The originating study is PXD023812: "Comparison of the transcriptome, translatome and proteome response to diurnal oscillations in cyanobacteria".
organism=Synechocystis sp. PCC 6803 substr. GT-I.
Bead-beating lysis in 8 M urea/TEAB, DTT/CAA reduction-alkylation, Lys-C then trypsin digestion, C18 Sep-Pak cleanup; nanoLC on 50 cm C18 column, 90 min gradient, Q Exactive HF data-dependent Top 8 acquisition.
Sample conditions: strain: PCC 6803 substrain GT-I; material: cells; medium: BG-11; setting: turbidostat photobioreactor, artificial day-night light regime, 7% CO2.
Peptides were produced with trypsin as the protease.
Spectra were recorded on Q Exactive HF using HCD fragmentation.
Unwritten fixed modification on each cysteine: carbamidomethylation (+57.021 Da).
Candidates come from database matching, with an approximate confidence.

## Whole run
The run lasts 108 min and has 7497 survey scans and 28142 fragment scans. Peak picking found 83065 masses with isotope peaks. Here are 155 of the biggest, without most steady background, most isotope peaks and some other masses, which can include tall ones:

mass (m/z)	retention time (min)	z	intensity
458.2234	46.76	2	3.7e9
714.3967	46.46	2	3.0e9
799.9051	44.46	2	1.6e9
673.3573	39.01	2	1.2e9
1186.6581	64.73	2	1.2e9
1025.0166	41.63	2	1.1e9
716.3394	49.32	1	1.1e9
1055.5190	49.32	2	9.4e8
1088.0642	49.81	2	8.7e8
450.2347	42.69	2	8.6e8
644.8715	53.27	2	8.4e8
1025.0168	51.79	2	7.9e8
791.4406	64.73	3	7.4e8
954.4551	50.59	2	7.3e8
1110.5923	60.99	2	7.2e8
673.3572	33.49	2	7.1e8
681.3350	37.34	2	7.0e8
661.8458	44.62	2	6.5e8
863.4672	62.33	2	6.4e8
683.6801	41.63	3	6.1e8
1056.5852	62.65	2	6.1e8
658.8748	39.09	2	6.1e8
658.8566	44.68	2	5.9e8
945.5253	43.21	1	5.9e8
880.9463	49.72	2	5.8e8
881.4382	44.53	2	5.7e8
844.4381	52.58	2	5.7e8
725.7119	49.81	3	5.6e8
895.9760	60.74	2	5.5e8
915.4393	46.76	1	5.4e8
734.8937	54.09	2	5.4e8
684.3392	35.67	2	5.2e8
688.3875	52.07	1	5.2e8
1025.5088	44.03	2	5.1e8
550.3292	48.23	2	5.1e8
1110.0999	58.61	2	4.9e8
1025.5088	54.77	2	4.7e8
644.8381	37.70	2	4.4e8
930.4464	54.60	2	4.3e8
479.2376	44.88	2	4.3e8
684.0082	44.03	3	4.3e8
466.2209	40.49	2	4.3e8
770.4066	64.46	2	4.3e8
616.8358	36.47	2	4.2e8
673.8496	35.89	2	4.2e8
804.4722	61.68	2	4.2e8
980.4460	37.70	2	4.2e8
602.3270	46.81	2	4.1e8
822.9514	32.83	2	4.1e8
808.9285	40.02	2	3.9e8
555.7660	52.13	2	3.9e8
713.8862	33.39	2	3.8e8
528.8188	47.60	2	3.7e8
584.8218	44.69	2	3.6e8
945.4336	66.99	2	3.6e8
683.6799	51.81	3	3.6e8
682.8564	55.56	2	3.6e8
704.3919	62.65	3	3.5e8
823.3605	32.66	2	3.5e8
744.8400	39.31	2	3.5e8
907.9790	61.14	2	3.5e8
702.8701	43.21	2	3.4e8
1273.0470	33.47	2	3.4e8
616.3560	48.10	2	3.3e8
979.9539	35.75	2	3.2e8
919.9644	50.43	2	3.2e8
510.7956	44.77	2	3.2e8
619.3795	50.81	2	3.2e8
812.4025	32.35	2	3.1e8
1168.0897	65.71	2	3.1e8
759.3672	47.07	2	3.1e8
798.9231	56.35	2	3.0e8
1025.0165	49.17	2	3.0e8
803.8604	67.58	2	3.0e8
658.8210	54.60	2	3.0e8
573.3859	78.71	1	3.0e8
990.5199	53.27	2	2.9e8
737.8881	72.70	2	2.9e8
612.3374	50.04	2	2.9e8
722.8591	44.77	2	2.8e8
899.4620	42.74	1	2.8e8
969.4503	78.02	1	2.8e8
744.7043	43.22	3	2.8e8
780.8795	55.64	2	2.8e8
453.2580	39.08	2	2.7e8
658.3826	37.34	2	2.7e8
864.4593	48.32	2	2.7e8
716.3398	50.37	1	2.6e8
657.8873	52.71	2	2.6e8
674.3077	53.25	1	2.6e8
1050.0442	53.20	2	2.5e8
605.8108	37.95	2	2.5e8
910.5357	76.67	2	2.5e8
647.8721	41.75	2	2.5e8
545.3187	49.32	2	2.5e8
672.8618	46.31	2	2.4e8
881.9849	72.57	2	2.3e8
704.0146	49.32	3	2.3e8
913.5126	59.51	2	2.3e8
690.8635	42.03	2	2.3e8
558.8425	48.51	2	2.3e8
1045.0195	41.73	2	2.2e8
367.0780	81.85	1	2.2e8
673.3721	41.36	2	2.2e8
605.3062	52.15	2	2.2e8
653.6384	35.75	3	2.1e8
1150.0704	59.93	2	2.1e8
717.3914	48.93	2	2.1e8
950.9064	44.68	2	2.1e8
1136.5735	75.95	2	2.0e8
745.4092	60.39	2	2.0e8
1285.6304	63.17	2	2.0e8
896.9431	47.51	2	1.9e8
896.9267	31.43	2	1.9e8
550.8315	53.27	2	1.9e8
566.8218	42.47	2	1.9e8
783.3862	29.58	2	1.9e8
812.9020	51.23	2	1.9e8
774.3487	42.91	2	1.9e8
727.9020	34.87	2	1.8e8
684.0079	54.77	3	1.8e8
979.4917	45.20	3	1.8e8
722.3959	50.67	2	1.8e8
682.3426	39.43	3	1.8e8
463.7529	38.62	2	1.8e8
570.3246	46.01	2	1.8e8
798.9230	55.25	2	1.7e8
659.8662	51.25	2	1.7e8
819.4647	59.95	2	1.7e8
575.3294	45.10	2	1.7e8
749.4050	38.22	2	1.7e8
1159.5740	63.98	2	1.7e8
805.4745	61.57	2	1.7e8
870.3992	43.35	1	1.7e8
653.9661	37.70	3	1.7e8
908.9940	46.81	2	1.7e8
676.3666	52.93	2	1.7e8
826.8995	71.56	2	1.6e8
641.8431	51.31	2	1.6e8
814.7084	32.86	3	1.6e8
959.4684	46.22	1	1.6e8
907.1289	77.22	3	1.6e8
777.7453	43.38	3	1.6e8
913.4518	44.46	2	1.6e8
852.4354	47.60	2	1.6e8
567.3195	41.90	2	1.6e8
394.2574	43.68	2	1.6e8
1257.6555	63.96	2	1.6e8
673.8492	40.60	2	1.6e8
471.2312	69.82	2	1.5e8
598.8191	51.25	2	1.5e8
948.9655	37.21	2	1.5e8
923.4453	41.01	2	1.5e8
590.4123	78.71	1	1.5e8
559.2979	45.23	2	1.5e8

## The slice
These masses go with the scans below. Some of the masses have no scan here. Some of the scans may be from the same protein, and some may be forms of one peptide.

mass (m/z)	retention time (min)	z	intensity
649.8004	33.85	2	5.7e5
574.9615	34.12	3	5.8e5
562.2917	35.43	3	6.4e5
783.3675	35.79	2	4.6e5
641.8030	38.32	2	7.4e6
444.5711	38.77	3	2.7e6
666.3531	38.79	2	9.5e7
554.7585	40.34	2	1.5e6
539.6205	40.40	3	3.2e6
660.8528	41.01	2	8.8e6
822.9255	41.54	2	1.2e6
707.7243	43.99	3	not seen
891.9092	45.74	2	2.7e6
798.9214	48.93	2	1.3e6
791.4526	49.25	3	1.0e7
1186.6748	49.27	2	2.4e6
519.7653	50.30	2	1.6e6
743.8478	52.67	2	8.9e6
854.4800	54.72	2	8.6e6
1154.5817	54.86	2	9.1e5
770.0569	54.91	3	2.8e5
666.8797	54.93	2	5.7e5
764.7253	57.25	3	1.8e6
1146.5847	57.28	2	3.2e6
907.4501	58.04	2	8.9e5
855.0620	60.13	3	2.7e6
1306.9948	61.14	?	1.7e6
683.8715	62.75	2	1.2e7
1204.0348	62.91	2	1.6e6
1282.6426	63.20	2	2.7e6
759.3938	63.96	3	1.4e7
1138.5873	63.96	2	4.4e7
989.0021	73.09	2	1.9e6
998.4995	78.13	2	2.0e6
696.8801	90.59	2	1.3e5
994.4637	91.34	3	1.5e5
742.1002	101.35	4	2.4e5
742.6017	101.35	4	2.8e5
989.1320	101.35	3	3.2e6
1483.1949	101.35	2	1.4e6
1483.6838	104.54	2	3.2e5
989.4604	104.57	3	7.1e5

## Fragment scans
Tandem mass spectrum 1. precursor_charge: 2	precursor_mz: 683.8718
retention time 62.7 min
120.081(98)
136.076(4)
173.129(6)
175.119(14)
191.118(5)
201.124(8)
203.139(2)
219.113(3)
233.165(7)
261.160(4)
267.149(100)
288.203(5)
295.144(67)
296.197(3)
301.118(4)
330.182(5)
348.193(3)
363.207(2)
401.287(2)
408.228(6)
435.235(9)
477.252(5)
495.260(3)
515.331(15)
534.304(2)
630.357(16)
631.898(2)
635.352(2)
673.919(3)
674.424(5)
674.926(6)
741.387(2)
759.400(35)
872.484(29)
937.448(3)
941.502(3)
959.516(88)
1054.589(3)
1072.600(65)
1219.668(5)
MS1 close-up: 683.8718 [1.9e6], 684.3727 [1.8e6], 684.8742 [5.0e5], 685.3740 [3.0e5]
Peak assignments:
ion	m/z
imm. F	120.08
internal LS-CO	173.13
y1	175.12
internal LS	201.12
internal FL-CO	233.17
internal FL	261.16
a2	267.15
y2	288.20
b2	295.14
internal FLS-H2O	330.18
internal FLS	348.19
y3	401.29
b3	408.23
b4-H2O	477.25
b4	495.26
y4	515.33
y5	630.36
y6-H2O	741.39
y6	759.40
y7	872.48
y8-H2O	941.50
y8	959.52
y9-H2O	1054.59
y9	1072.60
y10	1219.67
Match: FFLSLEDNLLR (99%)

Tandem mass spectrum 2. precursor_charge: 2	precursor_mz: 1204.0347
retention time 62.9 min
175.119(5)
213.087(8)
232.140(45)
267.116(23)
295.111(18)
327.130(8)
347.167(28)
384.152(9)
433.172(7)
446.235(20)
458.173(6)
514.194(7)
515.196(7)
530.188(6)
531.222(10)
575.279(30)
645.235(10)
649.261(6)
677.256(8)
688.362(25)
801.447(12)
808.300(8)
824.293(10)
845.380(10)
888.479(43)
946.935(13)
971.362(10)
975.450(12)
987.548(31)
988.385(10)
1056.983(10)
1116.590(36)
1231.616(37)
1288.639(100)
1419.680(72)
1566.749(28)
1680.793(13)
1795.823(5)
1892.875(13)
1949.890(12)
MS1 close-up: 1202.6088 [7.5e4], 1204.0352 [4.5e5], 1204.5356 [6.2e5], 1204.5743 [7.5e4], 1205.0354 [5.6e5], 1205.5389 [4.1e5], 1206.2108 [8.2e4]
Peak assignments:
ion	m/z
y1	175.12
internal PD	213.09
y2	232.14
a2	267.12
b2	295.11
internal PDN	327.13
y3	347.17
internal GPDN	384.15
internal YGPD	433.17
y4	446.24
b3	458.17
b4	515.20
y5	575.28
y6	688.36
y7	801.45
b7-NH3	824.29
y8	888.48
y17++	946.94
b8-NH3	971.36
y18++	975.45
y9	987.55
b8	988.39
y19++	1056.98
y10	1116.59
y11	1231.62
y12	1288.64
y13	1419.68
y14	1566.75
y15	1680.79
y16	1795.82
y17	1892.88
y18	1949.89
Match: MYYGPDNFMGN[Deamidated]EVSLLEVDGR (99%)

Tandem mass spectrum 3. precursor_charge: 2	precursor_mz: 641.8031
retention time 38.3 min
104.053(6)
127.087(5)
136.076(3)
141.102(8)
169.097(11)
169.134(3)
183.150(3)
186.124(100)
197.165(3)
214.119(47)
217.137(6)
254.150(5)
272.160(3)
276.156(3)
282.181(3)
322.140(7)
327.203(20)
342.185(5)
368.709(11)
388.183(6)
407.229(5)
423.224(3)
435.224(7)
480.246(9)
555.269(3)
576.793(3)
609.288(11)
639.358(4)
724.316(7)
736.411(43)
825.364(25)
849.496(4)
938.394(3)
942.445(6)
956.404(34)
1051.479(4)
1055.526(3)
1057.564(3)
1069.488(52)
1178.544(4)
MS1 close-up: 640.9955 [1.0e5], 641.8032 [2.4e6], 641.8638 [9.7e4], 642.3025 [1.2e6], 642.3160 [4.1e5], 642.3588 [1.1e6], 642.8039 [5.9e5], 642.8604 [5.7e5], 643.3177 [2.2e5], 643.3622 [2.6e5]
Peak assignments:
ion	m/z
imm. M	104.05
a2	186.12
b2	214.12
y2	276.16
b3	327.20
y3	423.22
y4	480.25
y5	609.29
y6	724.32
y7	825.36
y8-H2O	938.39
y8	956.40
y9-H2O	1051.48
y9	1069.49
Match: NVLMTDEGFEK (99%)
Likely also present: ISAYLPPGGPGVR [z=2] - b3 272.16, b4 435.22, y7 639.36, y8 736.41, y9 849.50

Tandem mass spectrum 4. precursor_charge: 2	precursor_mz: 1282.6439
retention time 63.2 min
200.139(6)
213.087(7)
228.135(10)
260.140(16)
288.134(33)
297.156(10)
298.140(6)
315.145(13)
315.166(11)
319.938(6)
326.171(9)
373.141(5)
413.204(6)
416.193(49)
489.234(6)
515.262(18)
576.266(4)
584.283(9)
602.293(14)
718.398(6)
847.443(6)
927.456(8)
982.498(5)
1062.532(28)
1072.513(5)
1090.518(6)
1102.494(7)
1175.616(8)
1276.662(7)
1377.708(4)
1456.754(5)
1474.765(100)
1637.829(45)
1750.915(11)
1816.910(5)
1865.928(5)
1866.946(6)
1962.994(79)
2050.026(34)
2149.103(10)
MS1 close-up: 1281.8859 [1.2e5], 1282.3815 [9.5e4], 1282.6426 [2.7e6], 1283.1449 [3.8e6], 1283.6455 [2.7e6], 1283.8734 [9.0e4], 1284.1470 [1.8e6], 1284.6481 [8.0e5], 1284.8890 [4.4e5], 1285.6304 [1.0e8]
Peak assignments:
ion	m/z
internal QV-CO	200.14
internal PD	213.09
internal QV	228.14
a2	260.14
b2	288.13
internal QVS-H2O	297.16
internal WQ	315.15
internal QVS	315.17
internal PDI	326.17
internal SPDI	413.20
b3	416.19
internal PDIY	489.23
b4	515.26
b5-H2O	584.28
b5	602.29
y6	718.40
y7	847.44
b8	927.46
y9	1062.53
b9-H2O	1072.51
b9	1090.52
y10	1175.62
y11	1276.66
y12	1377.71
y13-H2O	1456.75
y13	1474.77
y14	1637.83
y15	1750.92
y16	1865.93
y16 isotope	1866.95
y17	1962.99
y18	2050.03
y19	2149.10
Match: TWQVSPDIYPTTISQETEDLLK (99%)

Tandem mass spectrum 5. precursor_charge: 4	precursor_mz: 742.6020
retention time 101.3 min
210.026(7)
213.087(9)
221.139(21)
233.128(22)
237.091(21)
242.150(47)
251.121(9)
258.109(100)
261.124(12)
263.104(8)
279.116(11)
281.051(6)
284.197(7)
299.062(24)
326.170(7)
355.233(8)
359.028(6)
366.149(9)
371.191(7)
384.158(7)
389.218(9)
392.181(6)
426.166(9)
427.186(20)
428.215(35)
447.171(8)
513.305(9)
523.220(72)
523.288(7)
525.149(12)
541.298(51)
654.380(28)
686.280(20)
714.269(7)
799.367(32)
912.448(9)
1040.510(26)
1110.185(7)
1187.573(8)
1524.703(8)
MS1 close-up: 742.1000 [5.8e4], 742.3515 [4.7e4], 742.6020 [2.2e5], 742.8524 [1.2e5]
Peak assignments:
ion	m/z
y2	237.09
internal ALG	242.15
b3	258.11
internal LGL	284.20
internal IIQ	355.23
y3-H2O	366.15
b4	371.19
y3	384.16
internal IQF	389.22
internal DYI	392.18
internal YFD	426.17
b5	428.22
a6	513.31
internal PYFD	523.22
b6-H2O	523.29
b6	541.30
b7	654.38
internal PYFDY	686.28
internal PYFDYI	799.37
b16-H2O	1524.70
Match: DAALGLLSAEDANETAPYFDYIIQFMS via the M+2 peak (90%)

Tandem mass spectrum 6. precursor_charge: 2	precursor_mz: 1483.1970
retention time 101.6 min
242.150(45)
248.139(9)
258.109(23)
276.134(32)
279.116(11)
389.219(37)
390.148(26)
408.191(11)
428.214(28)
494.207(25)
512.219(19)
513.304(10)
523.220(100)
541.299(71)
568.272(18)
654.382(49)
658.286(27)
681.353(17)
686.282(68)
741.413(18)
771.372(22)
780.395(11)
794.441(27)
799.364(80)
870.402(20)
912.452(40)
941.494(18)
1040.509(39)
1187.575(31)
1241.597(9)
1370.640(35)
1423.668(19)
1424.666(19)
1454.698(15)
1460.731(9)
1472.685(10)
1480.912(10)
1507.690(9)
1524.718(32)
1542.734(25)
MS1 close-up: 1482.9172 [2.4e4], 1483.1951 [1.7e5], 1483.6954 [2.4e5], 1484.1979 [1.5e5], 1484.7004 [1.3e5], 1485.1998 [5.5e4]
Peak assignments:
ion	m/z
internal ALG	242.15
b3	258.11
internal IQF	389.22
internal PYF	408.19
b5	428.21
y4-H2O	494.21
y4	512.22
a6	513.30
internal PYFD	523.22
b6	541.30
b7	654.38
internal PYFDY	686.28
b8	741.41
b9-H2O	794.44
internal PYFDYI	799.36
b10	941.49
b13	1241.60
b14	1370.64
y11	1423.67
y11 isotope	1424.67
b16-H2O	1524.72
b16	1542.73
Match: DAALGLLSAEDANETAPYFDYIIQFMS (90%)

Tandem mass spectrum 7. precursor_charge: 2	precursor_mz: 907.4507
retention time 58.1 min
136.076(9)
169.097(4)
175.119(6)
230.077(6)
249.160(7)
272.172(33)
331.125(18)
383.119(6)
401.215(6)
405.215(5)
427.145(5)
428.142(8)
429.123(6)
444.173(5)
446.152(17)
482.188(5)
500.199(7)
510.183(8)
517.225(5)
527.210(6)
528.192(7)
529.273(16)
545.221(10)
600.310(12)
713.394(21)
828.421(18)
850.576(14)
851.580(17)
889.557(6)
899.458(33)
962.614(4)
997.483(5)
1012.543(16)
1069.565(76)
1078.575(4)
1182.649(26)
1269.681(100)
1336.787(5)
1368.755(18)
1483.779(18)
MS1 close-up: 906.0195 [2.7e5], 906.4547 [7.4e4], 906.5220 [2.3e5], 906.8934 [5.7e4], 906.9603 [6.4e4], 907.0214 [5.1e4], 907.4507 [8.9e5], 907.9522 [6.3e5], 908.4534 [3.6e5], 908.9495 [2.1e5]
Peak assignments:
ion	m/z
y1	175.12
internal N[Deamidated]N	230.08
y2	272.17
b3	331.13
y3	401.22
b4-H2O	428.14
b4-NH3	429.12
internal N[Deamidated]NN[Deamidated]V	444.17
b4	446.15
a5	517.23
b5-H2O	527.21
b5-NH3	528.19
y5	529.27
b5	545.22
y6	600.31
y7	713.39
y8	828.42
y9	899.46
y10	1012.54
y11	1069.57
y12	1182.65
y13	1269.68
y14	1368.76
y15	1483.78
Match: TN[Deamidated]NN[Deamidated]VSLGLADLAGAEPR (70%); TNN[Deamidated]N[Deamidated]VSLGLADLAGAEPR (20%)

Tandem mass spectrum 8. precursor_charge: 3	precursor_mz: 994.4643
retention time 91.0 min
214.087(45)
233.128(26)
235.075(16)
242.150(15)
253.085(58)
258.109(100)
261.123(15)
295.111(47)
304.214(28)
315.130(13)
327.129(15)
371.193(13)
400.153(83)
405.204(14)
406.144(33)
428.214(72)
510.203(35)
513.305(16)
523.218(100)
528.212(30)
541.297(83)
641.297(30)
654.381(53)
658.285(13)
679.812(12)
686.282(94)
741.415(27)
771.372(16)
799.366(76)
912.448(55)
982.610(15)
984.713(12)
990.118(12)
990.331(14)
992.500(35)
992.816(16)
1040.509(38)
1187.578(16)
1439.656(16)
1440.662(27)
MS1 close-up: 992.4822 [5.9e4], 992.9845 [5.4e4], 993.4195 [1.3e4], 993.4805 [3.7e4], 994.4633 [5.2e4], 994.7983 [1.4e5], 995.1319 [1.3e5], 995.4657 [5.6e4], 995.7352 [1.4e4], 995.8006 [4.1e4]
Against scan 6, the neutral mass is about 15.99 Da heavier. Recurring here: that scan's b3, b5, b6, b7 and b8. Moved by the same mass: that scan's y4 to 528.21, y11 to 1439.66.
Peak assignments:
ion	m/z
internal PY-CO	233.13
y2-H2O	235.08
internal IQ	242.15
y2	253.09
b3	258.11
internal PY	261.12
internal FM[Oxidation]	295.11
internal ANE	315.13
b4	371.19
y3	400.15
b5	428.21
y4-H2O	510.20
a6	513.31
internal PYFD	523.22
y4	528.21
b6	541.30
y5	641.30
b7	654.38
internal PYFDY	686.28
b8	741.42
internal PYFDYI	799.37
y11	1439.66
y11 isotope	1440.66
Match: DAALGLLSAEDANETAPYFDYIIQFM[Oxidation]S (90%)

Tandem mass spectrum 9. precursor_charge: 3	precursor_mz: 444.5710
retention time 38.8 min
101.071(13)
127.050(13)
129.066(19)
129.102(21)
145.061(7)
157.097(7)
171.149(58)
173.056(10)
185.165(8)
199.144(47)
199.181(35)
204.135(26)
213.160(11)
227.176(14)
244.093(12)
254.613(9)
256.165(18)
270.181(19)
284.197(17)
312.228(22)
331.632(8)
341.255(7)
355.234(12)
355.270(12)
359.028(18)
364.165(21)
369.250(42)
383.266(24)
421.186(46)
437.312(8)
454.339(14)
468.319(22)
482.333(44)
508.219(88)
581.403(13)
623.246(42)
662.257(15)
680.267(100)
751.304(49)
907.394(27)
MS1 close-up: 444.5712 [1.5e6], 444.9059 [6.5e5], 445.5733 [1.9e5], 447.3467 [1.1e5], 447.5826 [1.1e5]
Peak assignments:
ion	m/z
internal AG-CO	101.07
internal SG-H2O	127.05
internal AG	129.07
y1-H2O	129.10
internal SG	145.06
internal GV	157.10
a2	171.15
internal GD	173.06
internal VL-CO	185.17
b2	199.14
internal LI-CO	199.18
y2	204.14
internal VL	213.16
internal LI	227.18
internal AGD	244.09
y5++	254.61
internal IGV	270.18
internal LIG	284.20
b3	312.23
y7-H2O++	331.63
y3	364.17
internal VLIG	383.27
y4	421.19
a5	454.34
b5	482.33
y5	508.22
b6	581.40
y6	623.25
y7-H2O	662.26
y7	680.27
y8	751.30
y10	907.39
Match: VVLIGVAGDSGCGK (99%)

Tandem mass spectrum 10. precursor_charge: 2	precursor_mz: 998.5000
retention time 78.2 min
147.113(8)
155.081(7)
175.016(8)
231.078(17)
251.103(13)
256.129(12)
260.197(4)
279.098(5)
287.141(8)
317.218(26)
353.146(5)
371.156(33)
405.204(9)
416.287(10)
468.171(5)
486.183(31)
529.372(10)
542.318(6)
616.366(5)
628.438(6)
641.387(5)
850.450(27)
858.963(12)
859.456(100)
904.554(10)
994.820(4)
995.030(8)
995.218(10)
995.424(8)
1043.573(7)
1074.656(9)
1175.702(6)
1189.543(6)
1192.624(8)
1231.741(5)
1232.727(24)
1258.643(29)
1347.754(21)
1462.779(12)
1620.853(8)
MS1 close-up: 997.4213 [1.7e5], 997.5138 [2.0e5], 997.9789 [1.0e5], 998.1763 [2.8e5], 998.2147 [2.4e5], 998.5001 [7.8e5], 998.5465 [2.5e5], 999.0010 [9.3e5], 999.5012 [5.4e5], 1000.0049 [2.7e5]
Peak assignments:
ion	m/z
y1	147.11
internal PG	155.08
a2	251.10
internal PGT	256.13
y2	260.20
b2	279.10
y3	317.22
internal PGTD	371.16
y4	416.29
internal PGTDN[Deamidated]	486.18
y5	529.37
y6	628.44
y17-H2O++	850.45
y17++	859.46
y8	904.55
y10	1074.66
y11	1175.70
y12	1232.73
y13	1347.75
y14	1462.78
y16	1620.85
Match: DYPGTDN[Deamidated]GTGLFQ[Deamidated]VLVGLK (99%)

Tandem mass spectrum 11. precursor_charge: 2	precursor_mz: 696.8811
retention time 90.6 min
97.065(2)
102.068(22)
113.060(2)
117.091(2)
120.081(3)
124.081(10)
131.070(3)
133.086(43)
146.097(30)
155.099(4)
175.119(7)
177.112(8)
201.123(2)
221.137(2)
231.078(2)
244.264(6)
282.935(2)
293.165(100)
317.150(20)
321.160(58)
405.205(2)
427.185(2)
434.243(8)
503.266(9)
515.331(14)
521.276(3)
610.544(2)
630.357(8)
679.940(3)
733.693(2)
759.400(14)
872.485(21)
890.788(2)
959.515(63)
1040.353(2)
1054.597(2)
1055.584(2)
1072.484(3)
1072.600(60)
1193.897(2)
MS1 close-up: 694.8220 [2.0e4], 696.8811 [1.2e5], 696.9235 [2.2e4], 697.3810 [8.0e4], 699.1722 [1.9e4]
Relative to scan 1, this peptide measures about 26.02 Da heavier. The peaks in common include scan 1's y1, y4, y5, y6, y7, y8 and y9. Moved by the same mass: that scan's b2 to 321.16, b3 to 434.24, b4 to 521.28.
Peak assignments:
ion	m/z
imm. F	120.08
a1	146.10
y1	175.12
internal LS	201.12
a2	293.17
b2	321.16
b3	434.24
b4-H2O	503.27
y4	515.33
b4	521.28
y5	630.36
y6	759.40
y7	872.49
y8	959.52
y9-H2O	1054.60
y9	1072.60
Match: [Delta:H(2)C(2)]-FFLSLEDNLLR (60%); none of these (40%)

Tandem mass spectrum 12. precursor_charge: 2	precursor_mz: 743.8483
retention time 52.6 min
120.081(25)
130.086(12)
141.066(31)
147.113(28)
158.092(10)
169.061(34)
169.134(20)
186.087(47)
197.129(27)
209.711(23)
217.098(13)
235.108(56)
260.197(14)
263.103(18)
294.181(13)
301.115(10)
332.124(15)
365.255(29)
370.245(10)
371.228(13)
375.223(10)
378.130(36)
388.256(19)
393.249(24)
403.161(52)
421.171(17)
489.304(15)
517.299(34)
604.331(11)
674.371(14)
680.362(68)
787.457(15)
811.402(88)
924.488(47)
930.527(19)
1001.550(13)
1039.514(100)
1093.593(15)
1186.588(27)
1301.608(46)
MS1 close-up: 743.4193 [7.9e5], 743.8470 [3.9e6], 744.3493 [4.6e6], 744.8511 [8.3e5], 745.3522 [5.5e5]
Peak assignments:
ion	m/z
imm. F	120.08
y1-NH3	130.09
y1	147.11
a2	158.09
b2-NH3	169.06
b2	186.09
internal N[Deamidated]F-CO	235.11
y2	260.20
internal N[Deamidated]F	263.10
b3	301.12
y3-H2O	370.25
y3-NH3	371.23
internal N[Deamidated]FD	378.13
y3	388.26
internal YEQ-H2O	403.16
internal YEQ	421.17
y4	517.30
y5	680.36
y6	811.40
y7	924.49
y8	1039.51
y9	1186.59
y10	1301.61
Match: ANN[Deamidated]FDLMYEQIK (99%)

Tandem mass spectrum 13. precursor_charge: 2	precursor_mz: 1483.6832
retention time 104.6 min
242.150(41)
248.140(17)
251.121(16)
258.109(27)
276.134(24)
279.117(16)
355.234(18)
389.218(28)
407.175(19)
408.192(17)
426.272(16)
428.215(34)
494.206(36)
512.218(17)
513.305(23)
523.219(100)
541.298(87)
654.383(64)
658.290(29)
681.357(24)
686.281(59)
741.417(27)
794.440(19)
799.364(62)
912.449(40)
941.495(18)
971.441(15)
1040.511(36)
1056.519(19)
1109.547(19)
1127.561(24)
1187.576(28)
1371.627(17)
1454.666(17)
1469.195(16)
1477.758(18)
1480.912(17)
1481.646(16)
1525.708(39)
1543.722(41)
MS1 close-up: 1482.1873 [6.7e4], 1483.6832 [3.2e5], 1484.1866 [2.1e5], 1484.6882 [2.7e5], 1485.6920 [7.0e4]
Compared with scan 6, the neutral mass is about 0.97 Da heavier. The peaks in common include scan 6's b3, b5, b6, b7, b8, b10 and y4. Shifted by that mass: that scan's b14 to 1371.63, b16 to 1543.72.
Peak assignments:
ion	m/z
internal IQ	242.15
internal QF-CO	248.14
internal FM-CO	251.12
b3	258.11
internal QF	276.13
internal FM	279.12
internal IIQ	355.23
internal IQF	389.22
internal QFM	407.18
internal PYF	408.19
b5	428.22
y4-H2O	494.21
y4	512.22
a6	513.31
internal PYFD	523.22
b6	541.30
b7	654.38
internal PYFDY	686.28
b8	741.42
b9-H2O	794.44
internal PYFDYI	799.36
b10	941.50
b11	1056.52
b12-H2O	1109.55
b12	1127.56
b14	1371.63
b15-H2O	1454.67
b16-H2O	1525.71
b16	1543.72
Match: DAALGLLSAEDAN[Deamidated]ETAPYFDYIIQFMS (85%); none of these (15%)

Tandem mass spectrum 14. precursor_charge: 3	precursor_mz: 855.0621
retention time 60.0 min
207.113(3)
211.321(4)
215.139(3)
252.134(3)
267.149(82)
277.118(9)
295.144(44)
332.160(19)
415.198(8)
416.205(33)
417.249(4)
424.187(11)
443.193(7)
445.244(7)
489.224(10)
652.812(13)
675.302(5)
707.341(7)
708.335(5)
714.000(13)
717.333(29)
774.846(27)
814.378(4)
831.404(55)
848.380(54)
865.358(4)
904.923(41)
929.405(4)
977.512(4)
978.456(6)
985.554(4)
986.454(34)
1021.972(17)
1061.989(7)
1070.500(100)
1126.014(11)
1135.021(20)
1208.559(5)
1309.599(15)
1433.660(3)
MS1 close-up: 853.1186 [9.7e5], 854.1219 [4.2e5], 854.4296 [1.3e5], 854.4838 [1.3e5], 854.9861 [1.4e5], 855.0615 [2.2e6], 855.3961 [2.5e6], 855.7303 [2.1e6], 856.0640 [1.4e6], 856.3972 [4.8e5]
Peak assignments:
ion	m/z
internal TI	215.14
a2	267.15
internal FE	277.12
b2	295.14
internal PAY	332.16
internal IDW	415.20
y6++	416.21
b3	424.19
internal PAYL	445.24
y4	489.22
y11++	652.81
internal PAYLFD	707.34
y12-H2O++	708.34
y18+++	714.00
y12++	717.33
y13++	774.85
y6-NH3	814.38
y6	831.40
y14++	848.38
y15++	904.92
y7-NH3	929.41
y16++	986.45
y17++	1021.97
y18-NH3++	1061.99
y18++	1070.50
y19-H2O++	1126.01
y19++	1135.02
y20++	1208.56
y12	1433.66
Match: FFEPAYLFDEGSTIDWRPCGR (99%)

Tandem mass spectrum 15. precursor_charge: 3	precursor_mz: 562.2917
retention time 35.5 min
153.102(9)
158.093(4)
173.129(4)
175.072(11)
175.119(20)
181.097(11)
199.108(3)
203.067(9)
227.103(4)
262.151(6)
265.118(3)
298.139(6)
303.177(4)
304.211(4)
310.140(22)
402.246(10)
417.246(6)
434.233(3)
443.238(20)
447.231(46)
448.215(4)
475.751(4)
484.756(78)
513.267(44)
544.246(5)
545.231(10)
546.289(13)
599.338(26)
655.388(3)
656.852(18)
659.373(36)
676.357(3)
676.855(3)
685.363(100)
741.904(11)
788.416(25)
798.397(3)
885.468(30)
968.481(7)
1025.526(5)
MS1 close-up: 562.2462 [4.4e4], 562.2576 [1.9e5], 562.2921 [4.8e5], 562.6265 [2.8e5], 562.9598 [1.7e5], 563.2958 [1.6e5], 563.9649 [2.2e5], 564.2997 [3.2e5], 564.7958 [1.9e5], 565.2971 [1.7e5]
Peak assignments:
ion	m/z
y1-NH3	158.09
a2	175.07
y1	175.12
b2	203.07
b3-H2O	298.14
y2	303.18
y3	402.25
y11++	599.34
y12++	656.85
y13-H2O++	676.36
y13-NH3++	676.86
y13++	685.36
y14++	741.90
Match: DSIGN[Deamidated]GSIIRPGDVQR (90%)

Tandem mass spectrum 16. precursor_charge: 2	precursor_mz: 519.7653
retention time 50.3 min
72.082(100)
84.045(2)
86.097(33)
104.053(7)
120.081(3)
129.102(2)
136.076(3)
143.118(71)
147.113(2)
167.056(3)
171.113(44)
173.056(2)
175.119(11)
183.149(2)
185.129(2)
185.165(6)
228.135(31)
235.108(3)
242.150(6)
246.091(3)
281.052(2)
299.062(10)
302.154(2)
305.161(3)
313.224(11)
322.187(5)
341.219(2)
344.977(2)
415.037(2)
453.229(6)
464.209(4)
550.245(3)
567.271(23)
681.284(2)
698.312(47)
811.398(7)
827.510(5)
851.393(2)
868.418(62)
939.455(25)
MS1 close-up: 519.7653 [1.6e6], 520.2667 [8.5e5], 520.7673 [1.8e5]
Peak assignments:
ion	m/z
imm. V	72.08
imm. L/I	86.10
imm. M	104.05
imm. F	120.08
a2	143.12
b2	171.11
y1	175.12
b3	228.14
internal AGL	242.15
internal MN	246.09
internal GLM	302.15
y2-NH3	305.16
a4	313.22
y2	322.19
b4	341.22
y3	453.23
y4-NH3	550.25
y4	567.27
y5-NH3	681.28
y5	698.31
y6	811.40
y7-NH3	851.39
y7	868.42
y8	939.46
Match: VAGLMNMFR (99%)

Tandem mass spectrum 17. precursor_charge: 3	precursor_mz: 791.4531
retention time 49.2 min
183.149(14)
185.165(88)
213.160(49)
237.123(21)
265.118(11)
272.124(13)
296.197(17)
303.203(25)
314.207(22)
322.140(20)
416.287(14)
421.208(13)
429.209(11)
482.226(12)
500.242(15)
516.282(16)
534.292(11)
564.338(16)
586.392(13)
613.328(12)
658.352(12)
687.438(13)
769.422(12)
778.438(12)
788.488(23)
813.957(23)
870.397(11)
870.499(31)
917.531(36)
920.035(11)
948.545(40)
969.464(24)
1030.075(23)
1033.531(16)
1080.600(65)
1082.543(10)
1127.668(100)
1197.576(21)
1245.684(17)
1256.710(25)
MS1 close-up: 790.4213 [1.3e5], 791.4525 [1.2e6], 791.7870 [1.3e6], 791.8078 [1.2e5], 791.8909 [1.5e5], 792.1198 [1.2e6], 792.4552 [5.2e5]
Peak assignments:
ion	m/z
a2	185.17
b2	213.16
internal TY-CO	237.12
internal TY	265.12
b3-H2O	296.20
y3	303.20
b3	314.21
internal TYG	322.14
y4	416.29
internal VTYG	421.21
internal GNKE	429.21
b5-H2O	516.28
b5	534.29
y11++	564.34
y6	586.39
y7	687.44
y15++	778.44
y8	788.49
y16++	813.96
y17++	870.50
y9	917.53
y18++	920.04
y19++	948.55
y20++	1030.08
y21++	1080.60
y11	1127.67
b12	1245.68
y12	1256.71
Match: LVTYGVLAGNKEPIETTGLIGVK (99%)

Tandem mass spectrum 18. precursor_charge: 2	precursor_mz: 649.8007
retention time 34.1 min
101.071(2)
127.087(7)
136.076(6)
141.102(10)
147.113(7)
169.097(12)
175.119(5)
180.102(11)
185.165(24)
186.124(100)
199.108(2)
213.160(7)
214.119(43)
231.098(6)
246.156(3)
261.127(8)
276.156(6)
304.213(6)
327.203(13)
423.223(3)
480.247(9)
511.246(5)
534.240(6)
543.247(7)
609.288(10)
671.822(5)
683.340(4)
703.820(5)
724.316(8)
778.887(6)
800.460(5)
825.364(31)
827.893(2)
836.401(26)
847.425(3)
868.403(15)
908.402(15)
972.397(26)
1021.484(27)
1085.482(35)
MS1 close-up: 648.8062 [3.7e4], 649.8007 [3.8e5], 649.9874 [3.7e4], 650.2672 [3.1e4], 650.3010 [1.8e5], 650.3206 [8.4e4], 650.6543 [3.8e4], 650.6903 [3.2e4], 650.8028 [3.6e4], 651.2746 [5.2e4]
Relative to scan 3, this peptide measures about 16.00 Da heavier. The peaks in common include scan 3's b2, b3, y2, y3, y4, y5, y6 and y7. Shifted by that mass: scan 3's y8 to 972.40, y9 to 1085.48.
Peak assignments:
ion	m/z
y1	147.11
internal VL-CO	185.17
a2	186.12
internal VL	213.16
b2	214.12
internal LM[Oxidation]	261.13
y2	276.16
b3	327.20
y3	423.22
y4	480.25
y9-CH4SO++	511.25
y9-H2O++	534.24
y9++	543.25
y5	609.29
y6	724.32
y7	825.36
y8-CH4SO	908.40
y8	972.40
y9-CH4SO	1021.48
y9	1085.48
Match: NVLM[Oxidation]TDEGFEK (99%)

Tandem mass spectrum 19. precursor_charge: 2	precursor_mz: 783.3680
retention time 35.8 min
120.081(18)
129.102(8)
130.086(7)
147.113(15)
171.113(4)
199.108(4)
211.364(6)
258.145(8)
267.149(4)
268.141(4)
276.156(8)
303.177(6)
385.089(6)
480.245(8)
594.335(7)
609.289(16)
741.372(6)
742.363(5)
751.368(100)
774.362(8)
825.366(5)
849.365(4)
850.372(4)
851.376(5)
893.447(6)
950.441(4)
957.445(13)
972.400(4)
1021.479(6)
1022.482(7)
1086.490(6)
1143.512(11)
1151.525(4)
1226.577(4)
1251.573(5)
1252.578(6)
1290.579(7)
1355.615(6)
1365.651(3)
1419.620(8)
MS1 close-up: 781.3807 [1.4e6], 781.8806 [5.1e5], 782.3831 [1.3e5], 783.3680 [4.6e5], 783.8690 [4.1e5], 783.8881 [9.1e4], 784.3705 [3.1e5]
Compared with scan 18, this peptide measures about 267.13 Da heavier. Shared peaks include scan 18's y1, y2, y4, y5, y7 and y8. Shifted by that mass: scan 18's b3 to 594.34 (b5 here).
Peak assignments:
ion	m/z
imm. F	120.08
y1-H2O	129.10
y1-NH3	130.09
y1	147.11
y2-H2O	258.15
b2	268.14
y2	276.16
y4	480.25
b5	594.34
y5	609.29
b6	741.37
parent-CH4SO++	751.37
parent-H2O++	774.36
y7	825.37
b8-CH4SO	893.45
b8	957.45
y8	972.40
y9-CH4SO	1021.48
y9-CH4SO isotope	1022.48
b9	1086.49
b10	1143.51
b11-CH4SO	1226.58
b11	1290.58
b12-CH4SO	1355.62
b12	1419.62
Match: [Gln->pyro-Glu]-QRNVLM[Oxidation]TDEGFEK (99%)

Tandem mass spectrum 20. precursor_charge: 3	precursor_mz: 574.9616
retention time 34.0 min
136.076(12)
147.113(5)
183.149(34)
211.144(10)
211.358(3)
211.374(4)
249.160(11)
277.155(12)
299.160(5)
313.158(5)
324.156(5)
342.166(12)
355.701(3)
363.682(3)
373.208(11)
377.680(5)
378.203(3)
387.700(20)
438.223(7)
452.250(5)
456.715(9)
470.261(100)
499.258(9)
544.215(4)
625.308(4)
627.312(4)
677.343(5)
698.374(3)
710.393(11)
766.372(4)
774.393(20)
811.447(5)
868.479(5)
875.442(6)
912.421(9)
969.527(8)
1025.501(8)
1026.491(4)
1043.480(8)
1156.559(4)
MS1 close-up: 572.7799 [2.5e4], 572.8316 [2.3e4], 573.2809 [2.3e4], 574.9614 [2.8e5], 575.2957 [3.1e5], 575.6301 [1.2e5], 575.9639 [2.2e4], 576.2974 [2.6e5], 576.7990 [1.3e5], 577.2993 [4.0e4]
Peak assignments:
ion	m/z
imm. Y	136.08
y1	147.11
a2	183.15
b2	211.14
internal IY-CO	249.16
internal IY	277.16
b5++	313.16
internal PPE	324.16
y3	373.21
b6++	377.68
y4-H2O	452.25
b8++	456.72
y4	470.26
internal YNHE	544.22
b5	625.31
b11++	627.31
y6	698.37
y8	868.48
b8	912.42
y9	969.53
b9	1025.50
Match: PIYNHETGLLDPPEK (99%)

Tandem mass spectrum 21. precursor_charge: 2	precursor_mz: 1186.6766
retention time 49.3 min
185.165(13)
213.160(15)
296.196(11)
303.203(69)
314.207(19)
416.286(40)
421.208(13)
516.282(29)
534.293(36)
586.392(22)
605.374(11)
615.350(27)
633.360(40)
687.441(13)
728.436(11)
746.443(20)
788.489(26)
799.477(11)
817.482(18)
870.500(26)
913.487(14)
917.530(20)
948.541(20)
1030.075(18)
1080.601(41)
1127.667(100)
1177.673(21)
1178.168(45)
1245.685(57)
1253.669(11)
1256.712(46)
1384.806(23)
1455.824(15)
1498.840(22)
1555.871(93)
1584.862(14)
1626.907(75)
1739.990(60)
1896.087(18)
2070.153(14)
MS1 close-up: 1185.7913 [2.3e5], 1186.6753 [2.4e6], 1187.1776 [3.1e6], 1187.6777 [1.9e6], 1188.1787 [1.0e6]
Same neutral mass as scan 17, in a different charge state and at about the same time. The peaks in common include that scan's y8, y9, y11, y12, y17++, y19++, y20++ and y21++.
Peak assignments:
ion	m/z
a2	185.17
b2	213.16
b3-H2O	296.20
y3	303.20
b3	314.21
y4	416.29
internal VTYG	421.21
b5-H2O	516.28
b5	534.29
y6	586.39
b6-H2O	615.35
b6	633.36
y7	687.44
b7-H2O	728.44
b7	746.44
y8	788.49
b8-H2O	799.48
b8	817.48
y17++	870.50
b18-H2O++	913.49
y9	917.53
y19++	948.54
y20++	1030.08
y21++	1080.60
y11	1127.67
parent-H2O++	1177.67
parent-NH3++	1178.17
b12	1245.69
y12	1256.71
y13	1384.81
b14	1455.82
y14	1498.84
y15	1555.87
b15	1584.86
y16	1626.91
y17	1739.99
y19	1896.09
b20	2070.15
Match: LVTYGVLAGNKEPIETTGLIGVK (99%)

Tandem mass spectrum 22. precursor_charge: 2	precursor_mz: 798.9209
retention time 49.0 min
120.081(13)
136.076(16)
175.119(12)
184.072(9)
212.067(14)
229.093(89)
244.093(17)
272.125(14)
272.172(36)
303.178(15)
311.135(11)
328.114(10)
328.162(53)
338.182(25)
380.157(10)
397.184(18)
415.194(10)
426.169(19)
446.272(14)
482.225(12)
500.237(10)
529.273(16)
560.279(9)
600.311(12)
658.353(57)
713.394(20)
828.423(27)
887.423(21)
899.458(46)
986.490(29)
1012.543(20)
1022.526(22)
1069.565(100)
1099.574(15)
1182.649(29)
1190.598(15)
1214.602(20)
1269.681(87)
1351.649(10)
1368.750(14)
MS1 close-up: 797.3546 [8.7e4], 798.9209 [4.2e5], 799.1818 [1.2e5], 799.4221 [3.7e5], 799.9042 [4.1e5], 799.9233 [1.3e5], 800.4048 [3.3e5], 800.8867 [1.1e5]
Peak assignments:
ion	m/z
y1	175.12
b2-NH3	212.07
b2	229.09
y2	272.17
b3-NH3	311.14
b3	328.16
b4-H2O	397.18
b4	415.19
y5	529.27
y6	600.31
y7	713.39
y8	828.42
y9	899.46
y10	1012.54
y11	1069.57
y12	1182.65
y13	1269.68
y14	1368.75
Match: NNVSLGLADLAGAEPR (99%)

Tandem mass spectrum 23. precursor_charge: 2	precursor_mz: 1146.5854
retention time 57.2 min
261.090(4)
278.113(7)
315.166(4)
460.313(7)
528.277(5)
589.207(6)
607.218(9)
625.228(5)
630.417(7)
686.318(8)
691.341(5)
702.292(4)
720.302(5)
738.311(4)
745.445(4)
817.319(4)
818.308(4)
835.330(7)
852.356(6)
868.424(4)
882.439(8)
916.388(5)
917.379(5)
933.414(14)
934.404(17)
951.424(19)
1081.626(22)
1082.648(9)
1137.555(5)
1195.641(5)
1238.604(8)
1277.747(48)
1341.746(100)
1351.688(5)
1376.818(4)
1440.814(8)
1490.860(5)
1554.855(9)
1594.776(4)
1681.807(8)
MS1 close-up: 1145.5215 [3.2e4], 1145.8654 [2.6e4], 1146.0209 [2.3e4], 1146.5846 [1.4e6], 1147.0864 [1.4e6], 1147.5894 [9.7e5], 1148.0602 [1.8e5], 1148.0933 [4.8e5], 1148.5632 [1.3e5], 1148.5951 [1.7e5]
Peak assignments:
ion	m/z
b2	261.09
internal YN	278.11
internal NSL	315.17
y4	460.31
b5-H2O	607.22
b5	625.23
y6	630.42
b6-H2O	720.30
b6	738.31
y7	745.45
b7-NH3	835.33
b7	852.36
b8-H2O	933.41
b8-NH3	934.40
b8	951.42
y11-CH4SO	1081.63
y13-CH4SO	1277.75
y13	1341.75
y14-CH4SO	1376.82
y14	1440.81
y15-CH4SO	1490.86
y15	1554.86
Match: EMYNSLNVPVPGM[Oxidation]VDAVTVLK (90%)

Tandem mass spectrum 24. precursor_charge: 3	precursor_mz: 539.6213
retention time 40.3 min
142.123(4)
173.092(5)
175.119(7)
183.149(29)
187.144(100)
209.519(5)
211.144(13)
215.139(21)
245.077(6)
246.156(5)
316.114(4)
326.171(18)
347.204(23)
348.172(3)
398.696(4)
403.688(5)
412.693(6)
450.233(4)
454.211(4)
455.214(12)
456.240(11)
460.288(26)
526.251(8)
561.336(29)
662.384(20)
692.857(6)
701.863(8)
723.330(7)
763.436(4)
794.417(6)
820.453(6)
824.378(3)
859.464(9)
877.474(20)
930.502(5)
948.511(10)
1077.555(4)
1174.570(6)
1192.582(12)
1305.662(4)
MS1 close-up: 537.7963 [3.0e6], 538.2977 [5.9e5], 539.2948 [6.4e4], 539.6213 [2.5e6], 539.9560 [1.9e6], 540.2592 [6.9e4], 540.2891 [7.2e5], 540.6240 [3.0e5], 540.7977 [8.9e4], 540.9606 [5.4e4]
Peak assignments:
ion	m/z
internal TA	173.09
y1	175.12
internal IP-CO	183.15
a2	187.14
internal IP	211.14
b2	215.14
internal DE	245.08
y2	246.16
internal DEA	316.11
internal PLD	326.17
y3	347.20
internal PLDE	455.21
y4	460.29
internal PLDEA	526.25
y5	561.34
y6	662.38
y14-H2O++	692.86
y14++	701.86
y7	763.44
y8	820.45
y9-H2O	859.46
y9	877.47
y10-H2O	930.50
y10	948.51
y11	1077.56
y12-H2O	1174.57
y12	1192.58
y13	1305.66
Match: TIPLDEAGGTTTLTAR (99%)

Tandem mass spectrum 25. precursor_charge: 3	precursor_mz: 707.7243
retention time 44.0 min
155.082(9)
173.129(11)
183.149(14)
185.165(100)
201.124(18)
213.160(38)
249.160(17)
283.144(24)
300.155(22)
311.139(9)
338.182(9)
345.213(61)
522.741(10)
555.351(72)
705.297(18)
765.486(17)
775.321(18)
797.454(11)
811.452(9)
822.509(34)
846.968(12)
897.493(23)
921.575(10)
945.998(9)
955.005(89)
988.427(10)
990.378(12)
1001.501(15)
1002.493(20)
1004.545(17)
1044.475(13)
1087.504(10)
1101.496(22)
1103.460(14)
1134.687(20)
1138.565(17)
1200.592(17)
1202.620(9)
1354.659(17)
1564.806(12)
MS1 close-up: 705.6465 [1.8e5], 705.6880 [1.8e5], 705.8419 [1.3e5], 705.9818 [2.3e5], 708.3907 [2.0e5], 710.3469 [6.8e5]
Peak assignments:
ion	m/z
internal GP	155.08
a2	185.17
b2	213.16
y3	345.21
y5	555.35
y7	765.49
y16++	811.45
y8	822.51
y17++	846.97
y18++	897.49
y9	921.58
y19-H2O++	946.00
y19++	955.01
y20++	1004.55
y12	1134.69
b12	1200.59
Match: IVDTAN[Deamidated]RTN[Deamidated]AAAVGPIPLPTK (95%)

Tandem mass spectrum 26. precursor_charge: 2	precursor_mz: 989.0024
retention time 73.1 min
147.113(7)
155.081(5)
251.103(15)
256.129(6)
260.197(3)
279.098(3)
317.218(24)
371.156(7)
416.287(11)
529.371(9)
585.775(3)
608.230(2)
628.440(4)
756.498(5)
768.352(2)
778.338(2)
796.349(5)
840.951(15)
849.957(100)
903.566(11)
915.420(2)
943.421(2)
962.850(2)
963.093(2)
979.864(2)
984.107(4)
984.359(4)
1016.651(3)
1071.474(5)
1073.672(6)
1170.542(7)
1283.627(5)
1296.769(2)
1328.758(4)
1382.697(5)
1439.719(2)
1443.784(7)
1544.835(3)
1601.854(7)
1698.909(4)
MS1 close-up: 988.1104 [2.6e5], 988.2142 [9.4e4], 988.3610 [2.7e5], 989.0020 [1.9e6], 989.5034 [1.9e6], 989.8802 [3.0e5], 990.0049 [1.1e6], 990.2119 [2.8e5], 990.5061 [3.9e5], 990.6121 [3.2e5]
Compared with scan 10, this peptide measures about 19.00 Da lighter. Recurring here: that scan's b2, y1, y2, y3, y4, y5 and y6. Moved by the same mass, divided by the ion's charge: scan 10's y13 to 1328.76, y14 to 1443.78, y16 to 1601.85, y17++ to 849.96.
Peak assignments:
ion	m/z
y1	147.11
internal PG	155.08
a2	251.10
internal PGT	256.13
y2	260.20
b2	279.10
y3	317.22
internal PGTD	371.16
y4	416.29
y5	529.37
y6	628.44
y7	756.50
y17-H2O++	840.95
y17++	849.96
y8	903.57
y9	1016.65
y10	1073.67
y13	1328.76
y14	1443.78
y15	1544.84
y16	1601.85
y17	1698.91
Match: DYPGTDN[Ammonia-loss]GTGLFQVLVGLK (70%); none of these (30%)

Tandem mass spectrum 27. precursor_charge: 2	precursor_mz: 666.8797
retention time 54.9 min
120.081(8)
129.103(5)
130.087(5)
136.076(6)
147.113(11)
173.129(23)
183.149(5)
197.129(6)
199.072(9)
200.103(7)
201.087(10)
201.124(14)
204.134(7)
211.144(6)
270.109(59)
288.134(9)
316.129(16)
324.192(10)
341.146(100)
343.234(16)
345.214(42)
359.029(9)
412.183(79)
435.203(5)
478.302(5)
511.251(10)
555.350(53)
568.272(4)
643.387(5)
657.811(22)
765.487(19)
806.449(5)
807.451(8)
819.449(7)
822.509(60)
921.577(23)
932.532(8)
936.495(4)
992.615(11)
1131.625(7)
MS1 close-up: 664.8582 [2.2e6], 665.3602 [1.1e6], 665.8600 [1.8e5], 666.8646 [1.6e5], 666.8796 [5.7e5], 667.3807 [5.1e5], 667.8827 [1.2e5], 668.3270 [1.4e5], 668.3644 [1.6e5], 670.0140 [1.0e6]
Against scan 25, the neutral mass is about 788.41 Da lighter. Recurring here: that scan's y3, y5, y7, y8 and y9. Moved by the same mass: scan 25's b12 to 412.18 (b5 here).
Peak assignments:
ion	m/z
y1-H2O	129.10
y1-NH3	130.09
y1	147.11
internal PI-CO	183.15
b2	199.07
internal PI	211.14
b3	270.11
b4	341.15
y3	345.21
b5	412.18
b6	511.25
y5	555.35
b7	568.27
y7	765.49
y8	822.51
y9	921.58
y10	992.62
Match: TN[Ammonia-loss]AAAVGPIPLPTK (70%); none of these (30%)

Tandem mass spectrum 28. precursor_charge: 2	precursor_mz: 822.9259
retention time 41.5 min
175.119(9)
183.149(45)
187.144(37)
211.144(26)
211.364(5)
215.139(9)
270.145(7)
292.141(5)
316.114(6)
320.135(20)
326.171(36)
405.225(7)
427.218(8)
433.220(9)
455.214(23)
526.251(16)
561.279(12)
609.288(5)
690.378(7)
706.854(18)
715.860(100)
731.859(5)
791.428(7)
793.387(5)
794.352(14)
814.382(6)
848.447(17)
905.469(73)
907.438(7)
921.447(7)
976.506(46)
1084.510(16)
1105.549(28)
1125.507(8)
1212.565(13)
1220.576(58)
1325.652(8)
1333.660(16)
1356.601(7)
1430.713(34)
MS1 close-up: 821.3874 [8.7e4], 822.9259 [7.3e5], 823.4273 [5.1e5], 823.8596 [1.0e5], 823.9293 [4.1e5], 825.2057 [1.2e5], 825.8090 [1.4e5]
Peak assignments:
ion	m/z
y1	175.12
internal IP-CO	183.15
a2	187.14
internal IP	211.14
b2	215.14
internal DEA	316.11
internal PLD	326.17
internal PLDE	455.21
internal PLDEA	526.25
y6	690.38
y14-H2O++	706.85
y14++	715.86
y7	791.43
y8	848.45
y9	905.47
y10	976.51
b11	1084.51
y11	1105.55
y12	1220.58
y13	1333.66
y14	1430.71
Match: TIPLDEAGGTT[Formyl]TLTAR (30%); TIPLDEAGGTTT[Formyl]LTAR (30%); TIPLDEAGGTTTLT[Formyl]AR (30%); none of these (10%)

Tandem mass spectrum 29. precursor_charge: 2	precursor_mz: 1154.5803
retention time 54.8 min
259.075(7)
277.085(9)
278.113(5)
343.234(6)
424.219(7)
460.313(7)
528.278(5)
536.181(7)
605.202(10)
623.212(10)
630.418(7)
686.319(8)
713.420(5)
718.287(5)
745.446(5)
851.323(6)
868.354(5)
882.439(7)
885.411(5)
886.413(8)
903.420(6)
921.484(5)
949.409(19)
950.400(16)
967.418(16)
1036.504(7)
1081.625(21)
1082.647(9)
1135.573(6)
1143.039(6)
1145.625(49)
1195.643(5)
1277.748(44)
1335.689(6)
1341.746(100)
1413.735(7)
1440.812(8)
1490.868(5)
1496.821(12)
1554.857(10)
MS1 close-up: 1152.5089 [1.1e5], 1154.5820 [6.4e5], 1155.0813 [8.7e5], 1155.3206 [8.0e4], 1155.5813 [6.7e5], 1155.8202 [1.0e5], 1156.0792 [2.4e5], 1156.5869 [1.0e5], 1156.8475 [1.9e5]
Relative to scan 23, the neutral mass is about 15.99 Da heavier. Recurring here: that scan's y4, y6, y7, y13, y14 and y15. Shifted by that mass: scan 23's b2 to 277.09, b7 to 868.35, b8 to 967.42.
Peak assignments:
ion	m/z
b2-H2O	259.08
b2	277.09
internal YN	278.11
y4	460.31
b4-H2O	536.18
b5-H2O	623.21
y6	630.42
y7	745.45
b7-NH3	851.32
b7	868.35
b8-CH4SO	903.42
b8-H2O	949.41
b8-NH3	950.40
b8	967.42
y11-CH4SO	1081.63
y11	1145.63
y13-CH4SO	1277.75
y13	1341.75
y14	1440.81
y15-CH4SO	1490.87
y15	1554.86
Match: EM[Oxidation]YNSLNVPVPGM[Oxidation]VDAVTVLK (90%)

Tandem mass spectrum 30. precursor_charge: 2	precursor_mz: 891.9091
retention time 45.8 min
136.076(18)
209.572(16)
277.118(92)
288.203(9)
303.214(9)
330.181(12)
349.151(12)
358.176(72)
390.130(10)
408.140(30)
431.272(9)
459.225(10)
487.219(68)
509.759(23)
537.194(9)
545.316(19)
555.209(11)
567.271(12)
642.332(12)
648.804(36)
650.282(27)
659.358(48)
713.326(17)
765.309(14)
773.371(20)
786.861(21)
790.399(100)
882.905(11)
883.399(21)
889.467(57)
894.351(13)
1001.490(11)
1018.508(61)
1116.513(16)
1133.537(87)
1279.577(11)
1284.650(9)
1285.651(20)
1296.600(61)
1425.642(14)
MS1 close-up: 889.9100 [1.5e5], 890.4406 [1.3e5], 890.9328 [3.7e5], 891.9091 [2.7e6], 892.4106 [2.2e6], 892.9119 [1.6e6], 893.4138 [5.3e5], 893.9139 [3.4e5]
Peak assignments:
ion	m/z
imm. Y	136.08
internal FE	277.12
y2	303.21
a3	330.18
b3	358.18
internal EYD-H2O	390.13
internal EYD	408.14
y3	431.27
a4	459.23
b4	487.22
y8++	509.76
y4	545.32
internal FEYD	555.21
y9++	567.27
y5-NH3	642.33
y10++	648.80
b5	650.28
y5	659.36
y11++	713.33
b6	765.31
y6-NH3	773.37
y12++	786.86
y6	790.40
parent-H2O++	882.91
parent-NH3++	883.40
y7	889.47
b7	894.35
y8-NH3	1001.49
y8	1018.51
y9-NH3	1116.51
y9	1133.54
y10-NH3	1279.58
y10	1296.60
y11	1425.64
Match: [Gln->pyro-Glu]-QVFEYDEVMNNQRK (99%)

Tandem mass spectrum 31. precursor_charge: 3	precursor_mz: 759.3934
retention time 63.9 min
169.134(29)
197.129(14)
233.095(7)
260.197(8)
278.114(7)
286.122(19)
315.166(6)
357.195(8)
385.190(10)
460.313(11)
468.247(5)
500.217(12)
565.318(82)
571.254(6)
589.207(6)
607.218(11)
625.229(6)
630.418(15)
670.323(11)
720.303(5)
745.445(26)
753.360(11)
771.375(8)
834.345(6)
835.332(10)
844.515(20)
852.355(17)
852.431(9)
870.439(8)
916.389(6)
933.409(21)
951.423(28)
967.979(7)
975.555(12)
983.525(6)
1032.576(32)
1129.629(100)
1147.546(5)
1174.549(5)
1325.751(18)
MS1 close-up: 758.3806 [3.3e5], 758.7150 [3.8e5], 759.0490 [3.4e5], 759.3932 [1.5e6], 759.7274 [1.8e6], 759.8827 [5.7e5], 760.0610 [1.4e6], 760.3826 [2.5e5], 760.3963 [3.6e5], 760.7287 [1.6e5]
Compared with scan 23, the neutral mass is about 16.00 Da lighter. Shared peaks include scan 23's b5, b7, b8, y4, y6 and y7. Moved by the same mass: that scan's y13 to 1325.75.
Peak assignments:
ion	m/z
internal VP-CO	169.13
internal VP	197.13
a2	233.10
y2	260.20
internal YN	278.11
internal PGM	286.12
internal NSL	315.17
internal VPGM	385.19
y4	460.31
internal PGMVD	500.22
y11++	565.32
internal PGMVDA	571.25
b5-H2O	607.22
b5	625.23
y6	630.42
b6-H2O	720.30
y7	745.45
b7-H2O	834.35
b7-NH3	835.33
y8	844.52
b7	852.36
b8-H2O	933.41
b8	951.42
y9	975.56
y10	1032.58
y11	1129.63
b10	1147.55
y13	1325.75
Match: EMYNSLNVPVPGMVDAVTVLK (99%)

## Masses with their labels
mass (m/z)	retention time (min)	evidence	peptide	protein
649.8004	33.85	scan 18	NVLM[Oxidation]TDEGFEK	secA
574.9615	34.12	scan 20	PIYNHETGLLDPPEK	prk
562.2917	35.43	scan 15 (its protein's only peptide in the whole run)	DSIGN[Deamidated]GSIIRPGDVQR	sll1773 (rests on one peptide)
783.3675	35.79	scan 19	[Gln->pyro-Glu]-QRNVLM[Oxidation]TDEGFEK	secA
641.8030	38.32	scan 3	NVLMTDEGFEK	secA
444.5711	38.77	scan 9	VVLIGVAGDSGCGK	prk
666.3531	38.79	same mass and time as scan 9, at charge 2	VVLIGVAGDSGCGK	prk
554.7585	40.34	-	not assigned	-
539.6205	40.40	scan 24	TIPLDEAGGTTTLTAR	psbV
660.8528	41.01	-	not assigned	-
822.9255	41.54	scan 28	TIPLDEAGGTT[Formyl]TLTAR (site uncertain)	psbV
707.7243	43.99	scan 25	IVDTAN[Deamidated]RTN[Deamidated]AAAVGPIPLPTK	rpsJ
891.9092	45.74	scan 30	[Gln->pyro-Glu]-QVFEYDEVMNNQRK	secA
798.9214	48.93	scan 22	NNVSLGLADLAGAEPR	psbV
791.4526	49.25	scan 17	LVTYGVLAGNKEPIETTGLIGVK	apcD
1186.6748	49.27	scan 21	LVTYGVLAGNKEPIETTGLIGVK	apcD
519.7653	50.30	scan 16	VAGLMNMFR	secA
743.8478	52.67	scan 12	ANN[Deamidated]FDLMYEQIK	prk
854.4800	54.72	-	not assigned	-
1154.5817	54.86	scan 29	EM[Oxidation]YNSLNVPVPGM[Oxidation]VDAVTVLK	apcD
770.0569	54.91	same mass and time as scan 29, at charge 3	EM[Oxidation]YNSLNVPVPGM[Oxidation]VDAVTVLK	apcD
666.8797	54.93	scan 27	TN[Ammonia-loss]AAAVGPIPLPTK (uncertain)	rpsJ, if the peptide is right
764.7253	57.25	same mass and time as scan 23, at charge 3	EMYNSLNVPVPGM[Oxidation]VDAVTVLK	apcD
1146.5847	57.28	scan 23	EMYNSLNVPVPGM[Oxidation]VDAVTVLK	apcD
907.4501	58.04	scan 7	TN[Deamidated]NN[Deamidated]VSLGLADLAGAEPR (site uncertain)	psbV
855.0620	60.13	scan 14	FFEPAYLFDEGSTIDWRPCGR	prk
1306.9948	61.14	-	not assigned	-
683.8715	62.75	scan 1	FFLSLEDNLLR	secA
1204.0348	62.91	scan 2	MYYGPDNFMGN[Deamidated]EVSLLEVDGR	prk
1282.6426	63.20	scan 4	TWQVSPDIYPTTISQETEDLLK	secA
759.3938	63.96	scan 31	EMYNSLNVPVPGMVDAVTVLK	apcD
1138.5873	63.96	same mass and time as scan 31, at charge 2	EMYNSLNVPVPGMVDAVTVLK	apcD
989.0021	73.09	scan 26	DYPGTDN[Ammonia-loss]GTGLFQVLVGLK (uncertain)	prk, if the peptide is right
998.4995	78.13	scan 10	DYPGTDN[Deamidated]GTGLFQ[Deamidated]VLVGLK	prk
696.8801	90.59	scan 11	[Delta:H(2)C(2)]-FFLSLEDNLLR (uncertain)	secA, if the peptide is right
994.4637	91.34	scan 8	DAALGLLSAEDANETAPYFDYIIQFM[Oxidation]S	apcD
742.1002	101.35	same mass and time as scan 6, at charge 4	DAALGLLSAEDANETAPYFDYIIQFMS	apcD
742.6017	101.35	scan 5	DAALGLLSAEDANETAPYFDYIIQFMS via the M+2 peak	apcD
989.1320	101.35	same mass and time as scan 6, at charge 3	DAALGLLSAEDANETAPYFDYIIQFMS	apcD
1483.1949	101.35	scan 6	DAALGLLSAEDANETAPYFDYIIQFMS	apcD
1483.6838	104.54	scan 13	DAALGLLSAEDAN[Deamidated]ETAPYFDYIIQFMS	apcD
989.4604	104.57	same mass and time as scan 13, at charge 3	DAALGLLSAEDAN[Deamidated]ETAPYFDYIIQFMS	apcD

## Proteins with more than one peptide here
- Scans 1, 3, 4, 16, 18, 19 and 30: 6 peptides of Protein translocase subunit SecA (secA, Q55709). These scans cover residues 261-273, 557-578, 679-689, 696-704 and 737-750 of its 932 residues. Scan 11 may belong here too.
- Scans 2, 9, 10, 12, 14 and 20: 6 peptides of Phosphoribulokinase (prk, P37101). These scans cover residues 8-21, 65-76, 87-101, 211-231, 242-262 and 296-314 of its 332 residues. Scan 26 may belong here too.
- Scans 5, 6, 8, 13, 17, 21, 23, 29 and 31: 3 peptides of Allophycocyanin subunit alpha-B (apcD, P72870). These scans cover residues 91-161 of its 161 residues.
- Scans 7, 22, 24 and 28: 3 peptides of Photosystem II extrinsic protein V (psbV, Q55013). These scans cover residues 34-49 and 73-90 of its 160 residues.